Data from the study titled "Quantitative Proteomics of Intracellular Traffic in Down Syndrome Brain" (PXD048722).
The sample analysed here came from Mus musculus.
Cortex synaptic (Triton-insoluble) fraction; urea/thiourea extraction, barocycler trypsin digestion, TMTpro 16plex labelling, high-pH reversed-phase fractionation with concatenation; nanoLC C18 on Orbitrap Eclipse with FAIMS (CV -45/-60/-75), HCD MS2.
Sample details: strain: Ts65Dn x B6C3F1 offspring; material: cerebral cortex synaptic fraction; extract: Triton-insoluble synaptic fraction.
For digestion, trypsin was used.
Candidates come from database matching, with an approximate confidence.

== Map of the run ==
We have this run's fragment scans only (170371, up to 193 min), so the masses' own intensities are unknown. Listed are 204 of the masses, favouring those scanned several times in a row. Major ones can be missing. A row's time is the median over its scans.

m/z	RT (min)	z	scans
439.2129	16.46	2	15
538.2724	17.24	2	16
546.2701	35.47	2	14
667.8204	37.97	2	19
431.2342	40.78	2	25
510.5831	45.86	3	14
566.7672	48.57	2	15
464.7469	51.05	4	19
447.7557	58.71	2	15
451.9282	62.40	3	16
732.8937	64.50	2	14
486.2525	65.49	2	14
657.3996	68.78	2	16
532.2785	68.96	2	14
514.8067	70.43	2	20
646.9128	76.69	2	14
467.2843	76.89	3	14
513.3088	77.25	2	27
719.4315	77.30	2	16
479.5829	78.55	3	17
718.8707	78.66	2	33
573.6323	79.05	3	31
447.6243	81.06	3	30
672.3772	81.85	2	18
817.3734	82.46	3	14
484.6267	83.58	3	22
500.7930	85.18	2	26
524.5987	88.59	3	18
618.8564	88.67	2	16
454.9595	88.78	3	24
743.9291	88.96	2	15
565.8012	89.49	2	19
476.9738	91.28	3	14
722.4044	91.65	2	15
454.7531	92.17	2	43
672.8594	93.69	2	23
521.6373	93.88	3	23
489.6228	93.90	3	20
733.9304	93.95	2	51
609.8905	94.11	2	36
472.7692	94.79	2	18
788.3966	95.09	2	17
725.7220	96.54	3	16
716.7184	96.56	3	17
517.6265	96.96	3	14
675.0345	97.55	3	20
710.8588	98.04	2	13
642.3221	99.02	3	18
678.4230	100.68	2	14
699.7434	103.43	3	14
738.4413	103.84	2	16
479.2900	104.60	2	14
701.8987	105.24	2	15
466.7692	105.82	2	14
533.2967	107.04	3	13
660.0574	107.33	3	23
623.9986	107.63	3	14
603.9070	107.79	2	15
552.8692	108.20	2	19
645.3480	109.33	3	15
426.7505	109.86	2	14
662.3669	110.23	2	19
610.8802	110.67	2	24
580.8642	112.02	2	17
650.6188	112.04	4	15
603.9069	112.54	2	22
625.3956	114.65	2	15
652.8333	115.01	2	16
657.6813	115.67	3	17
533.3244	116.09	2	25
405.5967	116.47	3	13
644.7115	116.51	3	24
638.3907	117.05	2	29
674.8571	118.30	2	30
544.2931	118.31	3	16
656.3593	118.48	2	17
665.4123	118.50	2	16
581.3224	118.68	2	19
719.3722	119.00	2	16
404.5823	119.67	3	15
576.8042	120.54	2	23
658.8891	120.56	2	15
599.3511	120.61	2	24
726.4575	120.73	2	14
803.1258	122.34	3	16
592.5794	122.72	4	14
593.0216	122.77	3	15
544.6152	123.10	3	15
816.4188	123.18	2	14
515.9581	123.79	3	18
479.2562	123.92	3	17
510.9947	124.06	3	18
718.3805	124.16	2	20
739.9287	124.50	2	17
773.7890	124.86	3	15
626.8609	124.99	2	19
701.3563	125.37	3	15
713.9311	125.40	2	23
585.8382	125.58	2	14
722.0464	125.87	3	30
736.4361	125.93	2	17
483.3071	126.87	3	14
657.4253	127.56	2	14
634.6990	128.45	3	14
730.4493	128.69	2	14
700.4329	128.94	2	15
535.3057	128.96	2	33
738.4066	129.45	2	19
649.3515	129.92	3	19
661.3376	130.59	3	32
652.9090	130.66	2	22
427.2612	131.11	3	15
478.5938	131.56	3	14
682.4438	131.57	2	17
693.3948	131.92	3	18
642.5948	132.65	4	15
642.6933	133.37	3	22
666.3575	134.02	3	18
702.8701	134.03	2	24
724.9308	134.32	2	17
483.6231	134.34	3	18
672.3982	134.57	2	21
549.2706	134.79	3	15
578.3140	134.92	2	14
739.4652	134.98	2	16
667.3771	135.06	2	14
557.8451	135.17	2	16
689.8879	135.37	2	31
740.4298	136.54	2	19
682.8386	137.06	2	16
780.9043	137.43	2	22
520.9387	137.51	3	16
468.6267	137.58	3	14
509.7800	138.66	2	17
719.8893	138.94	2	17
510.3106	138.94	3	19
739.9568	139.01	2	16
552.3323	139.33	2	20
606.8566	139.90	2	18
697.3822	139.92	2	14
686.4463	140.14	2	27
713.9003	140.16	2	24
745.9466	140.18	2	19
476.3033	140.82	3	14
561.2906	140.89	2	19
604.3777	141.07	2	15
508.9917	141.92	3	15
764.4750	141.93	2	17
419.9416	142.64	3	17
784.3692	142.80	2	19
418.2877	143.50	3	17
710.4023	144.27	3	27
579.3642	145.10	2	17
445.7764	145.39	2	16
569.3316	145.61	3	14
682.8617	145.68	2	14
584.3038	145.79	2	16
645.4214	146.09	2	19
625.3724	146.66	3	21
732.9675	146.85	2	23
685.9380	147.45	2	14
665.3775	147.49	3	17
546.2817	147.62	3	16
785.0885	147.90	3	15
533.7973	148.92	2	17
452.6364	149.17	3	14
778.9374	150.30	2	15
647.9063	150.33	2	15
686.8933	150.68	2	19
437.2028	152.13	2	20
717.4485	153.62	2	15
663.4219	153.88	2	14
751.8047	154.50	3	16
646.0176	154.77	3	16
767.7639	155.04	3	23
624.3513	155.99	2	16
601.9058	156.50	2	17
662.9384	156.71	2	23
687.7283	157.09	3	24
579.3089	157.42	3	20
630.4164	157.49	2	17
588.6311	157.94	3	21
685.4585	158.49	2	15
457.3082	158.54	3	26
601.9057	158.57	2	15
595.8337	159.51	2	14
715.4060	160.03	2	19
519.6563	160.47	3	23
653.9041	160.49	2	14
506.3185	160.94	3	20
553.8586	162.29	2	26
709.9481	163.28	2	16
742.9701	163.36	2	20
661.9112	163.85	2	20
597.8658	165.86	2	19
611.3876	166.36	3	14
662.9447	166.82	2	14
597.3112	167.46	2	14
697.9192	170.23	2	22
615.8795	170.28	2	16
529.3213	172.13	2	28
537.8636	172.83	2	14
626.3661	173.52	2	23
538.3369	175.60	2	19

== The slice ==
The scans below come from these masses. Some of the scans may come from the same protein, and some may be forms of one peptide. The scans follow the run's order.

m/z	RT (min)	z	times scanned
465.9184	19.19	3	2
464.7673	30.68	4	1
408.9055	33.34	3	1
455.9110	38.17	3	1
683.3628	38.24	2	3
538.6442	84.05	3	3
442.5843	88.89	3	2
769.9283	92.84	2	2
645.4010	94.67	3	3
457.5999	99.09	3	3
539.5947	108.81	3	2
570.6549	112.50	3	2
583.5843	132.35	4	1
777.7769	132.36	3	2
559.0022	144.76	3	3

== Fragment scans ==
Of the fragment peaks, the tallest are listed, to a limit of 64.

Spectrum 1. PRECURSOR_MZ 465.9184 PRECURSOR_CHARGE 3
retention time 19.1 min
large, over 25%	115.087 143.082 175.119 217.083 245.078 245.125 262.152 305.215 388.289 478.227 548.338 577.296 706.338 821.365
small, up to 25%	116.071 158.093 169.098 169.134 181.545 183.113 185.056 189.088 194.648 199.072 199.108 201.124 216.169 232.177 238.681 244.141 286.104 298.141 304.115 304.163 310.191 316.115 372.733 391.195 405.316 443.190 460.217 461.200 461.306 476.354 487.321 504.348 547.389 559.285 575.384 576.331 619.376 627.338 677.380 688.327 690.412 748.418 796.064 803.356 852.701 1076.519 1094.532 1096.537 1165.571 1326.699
What each peak is: 175.119 is y1 +R; 262.152 is y2 +S; 391.195 is y3 +E; 478.227 is y4 +S; 577.296 is y5 +V; 706.338 is y6 +E; 821.365 is y7 +D; 627.338 is y8^2+ +K[TMTpro]; 143.082 is b2 +AA; 575.384 is b3 +K[TMTpro]; 690.412 is b4 +D; 158.093 is y1-17; 244.141 is y2-18; 245.125 is y2-17; 460.217 is y4-18; 461.200 is y4-17; 559.285 is y5-18; 688.327 is y6-18; 803.356 is y7-18; 115.087 is a2; 547.389 is a3; 189.088 is internal-SE-28; 199.072 is internal-SE-18; 217.083 is internal-SE; 245.078 is internal-DE; 286.104 is internal-SES-18; 304.115 is internal-SES; 476.354 is internal-AK[TMTpro]-28; 504.348 is internal-AK[TMTpro]; 548.338 is internal-K[TMTpro]D; 619.376 is internal-AK[TMTpro]D; 677.380 is internal-K[TMTpro]DE; 748.418 is internal-AK[TMTpro]DE; 305.215 is cleaved tag
Candidates:
#1 AAK[TMTpro]DEVSESR, probability 0.99
From: Neurofilament light polypeptide (Nefl, P08551)

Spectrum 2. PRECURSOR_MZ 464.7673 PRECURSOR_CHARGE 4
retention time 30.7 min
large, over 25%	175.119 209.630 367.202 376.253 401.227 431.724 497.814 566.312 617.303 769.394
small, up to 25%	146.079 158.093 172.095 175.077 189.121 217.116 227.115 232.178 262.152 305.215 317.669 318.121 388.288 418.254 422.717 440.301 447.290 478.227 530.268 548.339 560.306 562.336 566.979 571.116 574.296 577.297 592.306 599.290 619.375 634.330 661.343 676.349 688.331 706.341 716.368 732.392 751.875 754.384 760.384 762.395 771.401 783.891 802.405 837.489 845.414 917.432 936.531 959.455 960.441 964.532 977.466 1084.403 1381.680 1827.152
What each peak is: 175.119 is y1 +R; 418.254 is y3 +SR; 209.630 is y3^2+; 634.330 is y5 +SE; 317.669 is y5^2+; 367.202 is y6^2+ +V; 431.724 is y7^2+ +E; 977.466 is y8 +D; 376.253 is b1 +[TMTpro]-A; 447.290 is b2 +A; 440.301 is b3^2+ +K[TMTpro]; 497.814 is b4^2+ +D; 562.336 is b5^2+ +E; 158.093 is y1-17; 401.227 is y3-17; 530.268 is y4-17; 617.303 is y5-17; 716.368 is y6-17; 845.414 is y7-17; 422.717 is y7-18^2+; 959.455 is y8-18; 960.441 is y8-17; 732.392 is y10-17^2+; 548.339 is internal-K[TMTpro]D; 619.375 is internal-AK[TMTpro]D; 305.215 is cleaved tag
Candidates:
#1 [TMTpro]-AAK[TMTpro]DEVSESRR, probability 0.99
From: Neurofilament light polypeptide (Nefl, P08551)

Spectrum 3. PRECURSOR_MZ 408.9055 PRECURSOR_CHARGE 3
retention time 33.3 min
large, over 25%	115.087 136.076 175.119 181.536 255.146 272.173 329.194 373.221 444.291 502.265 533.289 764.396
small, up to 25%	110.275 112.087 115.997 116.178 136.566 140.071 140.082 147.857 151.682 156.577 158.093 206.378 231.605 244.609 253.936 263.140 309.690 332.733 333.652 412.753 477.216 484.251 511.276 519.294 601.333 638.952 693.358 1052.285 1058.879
What each peak is: 175.119 is y1 +R; 272.173 is y2 +P; 373.221 is y3 +T; 502.265 is y4 +E; 601.333 is y5 +V; 764.396 is y6 +Y; 158.093 is y1-17; 255.146 is y2-17; 484.251 is y4-18; 263.140 is internal-YV; 112.087 is R-17 immonium; 136.076 is Y immonium
Candidates:
#1 [TMTpro]-RYVETPR, probability 0.99
From: Neurofilament light polypeptide (Nefl, P08551)

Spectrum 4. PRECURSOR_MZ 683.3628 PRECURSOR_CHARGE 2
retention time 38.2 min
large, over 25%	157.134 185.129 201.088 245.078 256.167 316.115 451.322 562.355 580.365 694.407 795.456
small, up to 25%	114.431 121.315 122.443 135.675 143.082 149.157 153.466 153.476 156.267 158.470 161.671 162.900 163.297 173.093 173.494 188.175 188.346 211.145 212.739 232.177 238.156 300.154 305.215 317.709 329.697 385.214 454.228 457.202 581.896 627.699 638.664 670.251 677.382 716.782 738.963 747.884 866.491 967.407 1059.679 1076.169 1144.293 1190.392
What each peak is: 451.322 is y1 +K[TMTpro]; 580.365 is y2 +E; 694.407 is y3 +N; 795.456 is y4 +T; 866.491 is y5 +A; 185.129 is b2 +LA; 256.167 is b3 +A; 385.214 is b4 +E; 562.355 is y2-18; 677.382 is y3-17; 238.156 is b3-18; 157.134 is a2; 143.082 is internal-AA; 173.093 is internal-AT; 201.088 is internal-AE; 245.078 is internal-ED; 316.115 is internal-AED; 305.215 is cleaved tag
Candidates:
#1 LAAEDATNEK[TMTpro], probability 0.99
From: Neurofilament light polypeptide (Nefl, P08551)

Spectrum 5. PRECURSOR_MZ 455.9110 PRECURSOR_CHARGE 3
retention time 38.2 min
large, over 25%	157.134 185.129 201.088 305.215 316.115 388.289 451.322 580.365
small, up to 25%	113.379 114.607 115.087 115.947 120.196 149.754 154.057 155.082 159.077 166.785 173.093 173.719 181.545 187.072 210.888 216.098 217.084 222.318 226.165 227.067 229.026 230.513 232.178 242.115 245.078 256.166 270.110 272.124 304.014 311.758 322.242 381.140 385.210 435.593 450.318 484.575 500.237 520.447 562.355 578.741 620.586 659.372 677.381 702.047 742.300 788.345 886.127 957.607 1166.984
Same neutral mass as scan 4, in a different charge state and at about the same time. The peaks in common include that scan's b2, b3, b4, y1 and y2.
What each peak is: 451.322 is y1 +K[TMTpro]; 226.165 is y1^2+; 580.365 is y2 +E; 185.129 is b2 +LA; 256.166 is b3 +A; 385.210 is b4 +E; 500.237 is b5 +D; 562.355 is y2-18; 677.381 is y3-17; 157.134 is a2; 272.124 is internal-AAE; 316.115 is internal-AED; 305.215 is cleaved tag
Candidates:
#1 LAAEDATNEK[TMTpro], probability 0.99
From: Neurofilament light polypeptide (Nefl, P08551)

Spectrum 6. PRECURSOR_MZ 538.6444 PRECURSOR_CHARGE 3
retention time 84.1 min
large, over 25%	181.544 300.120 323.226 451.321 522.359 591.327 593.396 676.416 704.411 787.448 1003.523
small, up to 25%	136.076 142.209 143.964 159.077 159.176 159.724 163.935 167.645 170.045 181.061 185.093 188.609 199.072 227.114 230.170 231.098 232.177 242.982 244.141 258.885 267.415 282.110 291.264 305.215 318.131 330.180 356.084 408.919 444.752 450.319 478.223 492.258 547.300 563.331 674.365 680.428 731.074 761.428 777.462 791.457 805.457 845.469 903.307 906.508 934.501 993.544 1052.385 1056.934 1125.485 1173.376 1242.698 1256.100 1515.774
What each peak is: 451.321 is y1 +K[TMTpro]; 522.359 is y2 +A; 593.396 is y3 +A; 680.428 is y4 +S; 244.141 is b2 +SR; 492.258 is b4 +FT; 591.327 is b5 +V; 704.411 is b6 +L; 805.457 is b7 +T; 934.501 is b8 +E; 791.457 is y5-18; 227.114 is b2-17; 787.448 is b7-18; 1003.523 is b9-18; 563.331 is a5; 676.416 is a6; 777.462 is a7; 906.508 is a8; 159.077 is internal-SA; 231.098 is internal-TE; 300.120 is internal-TES-18; 318.131 is internal-TES; 305.215 is cleaved tag
Candidates:
#1 SRFTVLTESAAK[TMTpro], probability 0.99
From: Neurofilament light polypeptide (Nefl, P08551)

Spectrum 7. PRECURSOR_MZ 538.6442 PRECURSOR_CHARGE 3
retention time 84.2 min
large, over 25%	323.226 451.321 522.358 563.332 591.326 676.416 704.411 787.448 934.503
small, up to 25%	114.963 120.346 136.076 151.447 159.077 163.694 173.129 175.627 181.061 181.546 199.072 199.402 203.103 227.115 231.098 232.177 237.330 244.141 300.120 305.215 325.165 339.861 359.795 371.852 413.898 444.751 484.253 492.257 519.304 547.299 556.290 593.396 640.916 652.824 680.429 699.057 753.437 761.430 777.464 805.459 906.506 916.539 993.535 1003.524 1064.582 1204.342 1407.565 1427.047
The same precursor as scan 6 and at about the same time. Shared peaks include scan 6's b5, b6, b7, b8, y1, y2, y3 and y4.
What each peak is: 451.321 is y1 +K[TMTpro]; 522.358 is y2 +A; 593.396 is y3 +A; 680.429 is y4 +S; 244.141 is b2 +SR; 492.257 is b4 +FT; 591.326 is b5 +V; 704.411 is b6 +L; 805.459 is b7 +T; 934.503 is b8 +E; 227.115 is b2-17; 787.448 is b7-18; 1003.524 is b9-18; 563.332 is a5; 676.416 is a6; 777.464 is a7; 906.506 is a8; 159.077 is internal-SA; 203.103 is internal-TE-28; 231.098 is internal-TE; 305.215 is cleaved tag
Candidates:
#1 SRFTVLTESAAK[TMTpro], probability 0.99
From: Neurofilament light polypeptide (Nefl, P08551)

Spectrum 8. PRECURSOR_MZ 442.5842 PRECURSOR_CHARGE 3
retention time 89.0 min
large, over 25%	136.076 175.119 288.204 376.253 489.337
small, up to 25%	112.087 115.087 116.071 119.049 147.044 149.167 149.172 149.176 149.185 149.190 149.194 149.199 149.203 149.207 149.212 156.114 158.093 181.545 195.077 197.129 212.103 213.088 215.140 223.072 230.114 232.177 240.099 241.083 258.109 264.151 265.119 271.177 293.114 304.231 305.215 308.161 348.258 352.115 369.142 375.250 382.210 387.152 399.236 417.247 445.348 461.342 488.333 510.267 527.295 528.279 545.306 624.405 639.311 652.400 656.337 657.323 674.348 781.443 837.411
What each peak is: 175.119 is y1 +R; 288.204 is y2 +I; 417.247 is y3 +E; 545.306 is y4 +Q; 674.348 is y5 +E; 837.411 is y6 +Y; 376.253 is b1 +[TMTpro]-A; 489.337 is b2 +L; 652.400 is b3 +Y; 781.443 is b4 +E; 158.093 is y1-17; 271.177 is y2-17; 399.236 is y3-18; 527.295 is y4-18; 528.279 is y4-17; 264.151 is y4-18^2+; 656.337 is y5-18; 657.323 is y5-17; 348.258 is a1; 461.342 is a2; 624.405 is a3; 230.114 is internal-EQ-28; 240.099 is internal-EQ-18; 258.109 is internal-EQ; 265.119 is internal-YE-28; 293.114 is internal-YE; 369.142 is internal-EQE-18; 387.152 is internal-EQE; 112.087 is R-17 immonium; 136.076 is Y immonium; 305.215 is cleaved tag
Candidates:
#1 [TMTpro]-ALYEQEIR, probability 0.99
From: Neurofilament light polypeptide (Nefl, P08551)

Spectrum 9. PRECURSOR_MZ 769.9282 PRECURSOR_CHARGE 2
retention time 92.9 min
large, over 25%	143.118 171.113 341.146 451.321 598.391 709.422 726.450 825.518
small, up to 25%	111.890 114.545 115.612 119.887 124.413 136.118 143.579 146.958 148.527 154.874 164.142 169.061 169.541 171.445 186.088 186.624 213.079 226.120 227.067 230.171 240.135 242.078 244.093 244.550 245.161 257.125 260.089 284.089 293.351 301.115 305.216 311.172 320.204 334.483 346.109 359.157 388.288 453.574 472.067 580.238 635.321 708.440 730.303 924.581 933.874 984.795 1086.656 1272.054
What each peak is: -
Candidates: unidentified

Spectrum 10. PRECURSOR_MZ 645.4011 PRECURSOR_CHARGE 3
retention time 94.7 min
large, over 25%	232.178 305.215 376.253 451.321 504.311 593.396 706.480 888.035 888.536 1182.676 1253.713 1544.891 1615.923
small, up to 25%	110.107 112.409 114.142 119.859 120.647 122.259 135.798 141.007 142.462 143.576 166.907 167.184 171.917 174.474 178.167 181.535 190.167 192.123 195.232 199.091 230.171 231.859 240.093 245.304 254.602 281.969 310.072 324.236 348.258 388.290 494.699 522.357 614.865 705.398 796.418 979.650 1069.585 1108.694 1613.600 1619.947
What each peak is: 451.321 is y1 +K[TMTpro]; 522.357 is y2 +A; 593.396 is y3 +A; 706.480 is y4 +L; 376.253 is b1 +[TMTpro]-A; 504.311 is b2 +Q; 796.418 is b4 +YE; 614.865 is b5^2+ +K[TMTpro]; 348.258 is a1; 305.215 is cleaved tag
Candidates:
#1 [TMTpro]-AQYEK[TMTpro]LAAK[TMTpro], probability 0.99
From: Neurofilament light polypeptide (Nefl, P08551)

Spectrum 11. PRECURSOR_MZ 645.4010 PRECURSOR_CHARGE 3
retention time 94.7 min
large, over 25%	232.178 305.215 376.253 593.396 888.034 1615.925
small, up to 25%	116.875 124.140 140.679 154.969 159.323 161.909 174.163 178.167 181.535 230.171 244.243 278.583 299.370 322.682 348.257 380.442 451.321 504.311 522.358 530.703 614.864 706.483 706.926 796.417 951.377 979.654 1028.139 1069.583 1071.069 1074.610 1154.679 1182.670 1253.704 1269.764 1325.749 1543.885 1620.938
Same precursor as scan 10 and at about the same time. Recurring here: that scan's b1, b2, b4, b5^2+, y1, y2, y3 and y4.
What each peak is: 451.321 is y1 +K[TMTpro]; 522.358 is y2 +A; 593.396 is y3 +A; 706.483 is y4 +L; 376.253 is b1 +[TMTpro]-A; 504.311 is b2 +Q; 796.417 is b4 +YE; 614.864 is b5^2+ +K[TMTpro]; 706.926 is b7^2+ +LA; 348.257 is a1; 305.215 is cleaved tag
Candidates:
#1 [TMTpro]-AQYEK[TMTpro]LAAK[TMTpro], probability 0.99
From: Neurofilament light polypeptide (Nefl, P08551)

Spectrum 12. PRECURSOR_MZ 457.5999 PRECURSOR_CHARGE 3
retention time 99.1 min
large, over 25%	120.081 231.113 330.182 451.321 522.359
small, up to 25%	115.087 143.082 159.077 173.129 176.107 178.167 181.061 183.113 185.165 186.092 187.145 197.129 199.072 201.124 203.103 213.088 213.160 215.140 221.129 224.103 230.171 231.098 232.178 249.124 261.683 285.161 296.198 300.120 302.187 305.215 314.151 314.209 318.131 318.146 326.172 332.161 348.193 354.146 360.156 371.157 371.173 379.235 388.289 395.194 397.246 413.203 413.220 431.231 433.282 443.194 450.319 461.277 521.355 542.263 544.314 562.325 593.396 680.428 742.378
Compared with scan 7, this peptide measures about 243.13 Da lighter. Recurring here: that scan's y1, y2, y3 and y4. Shifted by that mass: that scan's b4 to 249.124 (b2 here), b5 to 348.193 (b3 here), b6 to 461.277 (b4 here), b7 to 562.325 (b5 here).
What each peak is: 451.321 is y1 +K[TMTpro]; 522.359 is y2 +A; 261.683 is y2^2+; 593.396 is y3 +A; 680.428 is y4 +S; 249.124 is b2 +FT; 348.193 is b3 +V; 461.277 is b4 +L; 562.325 is b5 +T; 231.113 is b2-18; 330.182 is b3-18; 544.314 is b5-18; 221.129 is a2; 433.282 is a4; 115.087 is internal-AA-28; 143.082 is internal-AA; 159.077 is internal-SA; 173.129 is internal-TV-28; 183.113 is internal-TV-18; 185.165 is internal-VL-28; 187.145 is internal-LT-28; 197.129 is internal-LT-18; 201.124 is internal-TV; 203.103 is internal-TE-28; 213.088 is internal-TE-18; 213.160 is internal-VL; 215.140 is internal-LT; 231.098 is internal-TE; 296.198 is internal-TVL-18; 300.120 is internal-TES-18; 314.209 is internal-TVL; 318.131 is internal-TES; 120.081 is F immonium; 305.215 is cleaved tag
Candidates:
#1 FTVLTESAAK[TMTpro], probability 0.99
From: Neurofilament light polypeptide (Nefl, P08551)

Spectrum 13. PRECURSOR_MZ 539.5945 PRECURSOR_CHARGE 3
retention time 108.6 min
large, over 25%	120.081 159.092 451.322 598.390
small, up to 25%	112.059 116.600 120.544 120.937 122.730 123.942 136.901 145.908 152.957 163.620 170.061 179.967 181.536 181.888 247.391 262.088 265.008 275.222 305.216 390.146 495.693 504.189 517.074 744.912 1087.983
What each peak is: 451.322 is y1 +K[TMTpro]; 598.390 is y2 +F; 262.088 is b2 +NM[Oxidation]; 390.146 is b3 +Q; 504.189 is b4 +N; 120.081 is F immonium; 159.092 is W immonium; 305.216 is cleaved tag
Candidates:
#1 NM[Oxidation]QNAEEWFK[TMTpro], probability 0.99
From: Neurofilament light polypeptide (Nefl, P08551)

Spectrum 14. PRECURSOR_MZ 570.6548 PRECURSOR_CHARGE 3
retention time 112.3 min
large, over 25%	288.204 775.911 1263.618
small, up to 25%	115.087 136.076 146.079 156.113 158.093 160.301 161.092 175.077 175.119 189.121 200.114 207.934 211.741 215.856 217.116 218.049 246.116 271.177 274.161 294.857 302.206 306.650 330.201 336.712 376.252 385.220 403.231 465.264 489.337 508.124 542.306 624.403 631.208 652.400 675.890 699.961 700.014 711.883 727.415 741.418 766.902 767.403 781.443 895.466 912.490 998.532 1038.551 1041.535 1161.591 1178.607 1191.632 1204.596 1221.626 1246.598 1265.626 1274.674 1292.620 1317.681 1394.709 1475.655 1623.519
Against scan 8, the neutral mass is about 384.21 Da heavier. Shared peaks include that scan's b1, b2, b3, b4, y1 and y2. Moved by the same mass: that scan's y6 to 1221.626 (y9 here).
What each peak is: 175.119 is y1 +R; 288.204 is y2 +L; 403.231 is y3 +D; 336.712 is y5^2+ +IR; 465.264 is y7^2+ +QE; 1221.626 is y9 +YE; 376.252 is b1 +[TMTpro]-A; 489.337 is b2 +L; 652.400 is b3 +Y; 781.443 is b4 +E; 1038.551 is b6 +QE; 711.883 is b9^2+ +IRD; 158.093 is y1-17; 271.177 is y2-17; 385.220 is y3-18; 542.306 is y4-17; 912.490 is y7-17; 1041.535 is y8-17; 1204.596 is y9-17; 1317.681 is y10-17; 624.403 is a3; 136.076 is Y immonium
Candidates:
#1 [TMTpro]-ALYEQEIRDLR, probability 0.99
From: Neurofilament light polypeptide (Nefl, P08551)

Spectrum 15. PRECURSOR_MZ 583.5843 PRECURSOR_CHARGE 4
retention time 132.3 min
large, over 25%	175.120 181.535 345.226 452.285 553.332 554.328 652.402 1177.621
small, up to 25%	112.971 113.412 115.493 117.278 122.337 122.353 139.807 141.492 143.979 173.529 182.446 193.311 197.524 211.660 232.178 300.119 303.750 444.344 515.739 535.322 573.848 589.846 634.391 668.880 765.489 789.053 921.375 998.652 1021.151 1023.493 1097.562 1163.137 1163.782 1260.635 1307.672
What each peak is: 175.120 is y1 +R; 345.226 is y3 +AV; 554.328 is y7^2+; 589.846 is y8^2+ +A; 668.880 is y10^2+ +SA; 452.285 is b1 +[TMTpro]-F; 553.332 is b2 +T; 652.402 is b3 +V; 765.489 is b4 +L; 535.322 is b2-18; 634.391 is b3-18
Candidates:
#1 [TMTpro]-FTVLTESAAK[TMTpro]NTDAVR, probability 0.99
From: Neurofilament light polypeptide (Nefl, P08551)

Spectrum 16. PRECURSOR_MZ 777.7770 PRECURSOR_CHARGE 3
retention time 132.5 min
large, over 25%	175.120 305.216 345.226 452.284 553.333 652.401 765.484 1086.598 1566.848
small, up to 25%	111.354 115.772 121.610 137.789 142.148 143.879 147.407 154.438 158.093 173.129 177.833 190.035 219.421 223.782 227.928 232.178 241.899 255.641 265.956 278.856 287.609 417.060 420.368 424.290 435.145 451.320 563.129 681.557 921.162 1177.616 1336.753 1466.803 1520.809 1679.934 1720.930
The same neutral mass as scan 15, in a different charge state and at about the same time. The peaks in common include scan 15's b1, b2, b3, b4, y1 and y3.
What each peak is: 175.120 is y1 +R; 345.226 is y3 +AV; 1336.753 is y10; 1566.848 is y12 +TE; 1679.934 is y13 +L; 452.284 is b1 +[TMTpro]-F; 553.333 is b2 +T; 652.401 is b3 +V; 765.484 is b4 +L; 158.093 is y1-17; 424.290 is a1; 305.216 is cleaved tag
Candidates:
#1 [TMTpro]-FTVLTESAAK[TMTpro]NTDAVR, probability 0.90
From: Neurofilament light polypeptide (Nefl, P08551)

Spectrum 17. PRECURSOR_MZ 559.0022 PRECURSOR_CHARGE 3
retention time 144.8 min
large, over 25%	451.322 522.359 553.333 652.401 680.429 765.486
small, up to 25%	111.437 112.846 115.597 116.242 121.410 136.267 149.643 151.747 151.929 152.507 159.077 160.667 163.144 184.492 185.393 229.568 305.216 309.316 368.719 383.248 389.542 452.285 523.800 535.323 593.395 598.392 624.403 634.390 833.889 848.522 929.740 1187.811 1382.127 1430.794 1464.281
Against scan 12, this peptide measures about 304.21 Da heavier. Shared peaks include scan 12's y1, y2, y3 and y4. Moved by the same mass: scan 12's b2 to 553.333, b3 to 652.401, b4 to 765.486.
What each peak is: 451.322 is y1 +K[TMTpro]; 522.359 is y2 +A; 593.395 is y3 +A; 680.429 is y4 +S; 452.285 is b1 +[TMTpro]-F; 553.333 is b2 +T; 652.401 is b3 +V; 765.486 is b4 +L; 535.323 is b2-18; 634.390 is b3-18; 848.522 is b5-18; 624.403 is a3; 159.077 is internal-SA; 305.216 is cleaved tag
Candidates:
#1 [TMTpro]-FTVLTESAAK[TMTpro], probability 0.99
From: Neurofilament light polypeptide (Nefl, P08551)

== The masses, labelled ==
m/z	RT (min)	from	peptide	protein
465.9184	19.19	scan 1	AAK[TMTpro]DEVSESR	Nefl
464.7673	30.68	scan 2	[TMTpro]-AAK[TMTpro]DEVSESRR	Nefl
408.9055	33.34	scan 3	[TMTpro]-RYVETPR	Nefl
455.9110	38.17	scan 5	LAAEDATNEK[TMTpro]	Nefl
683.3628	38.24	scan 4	LAAEDATNEK[TMTpro]	Nefl
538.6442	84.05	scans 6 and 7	SRFTVLTESAAK[TMTpro]	Nefl
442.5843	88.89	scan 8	[TMTpro]-ALYEQEIR	Nefl
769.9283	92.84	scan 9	unknown	-
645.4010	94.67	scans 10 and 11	[TMTpro]-AQYEK[TMTpro]LAAK[TMTpro]	Nefl
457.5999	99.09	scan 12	FTVLTESAAK[TMTpro]	Nefl
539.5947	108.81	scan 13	NM[Oxidation]QNAEEWFK[TMTpro]	Nefl
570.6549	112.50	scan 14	[TMTpro]-ALYEQEIRDLR	Nefl
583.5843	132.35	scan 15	[TMTpro]-FTVLTESAAK[TMTpro]NTDAVR	Nefl
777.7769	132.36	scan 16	[TMTpro]-FTVLTESAAK[TMTpro]NTDAVR	Nefl
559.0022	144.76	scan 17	[TMTpro]-FTVLTESAAK[TMTpro]	Nefl

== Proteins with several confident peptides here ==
- Scans 1, 2, 3, 4, 5, 6, 7, 8, 10, 11, 12, 13, 14, 15, 16 and 17: 11 peptides of Neurofilament light polypeptide (Nefl, P08551). These scans cover residues 17-23, 137-157 and 264-311 of its 543 residues.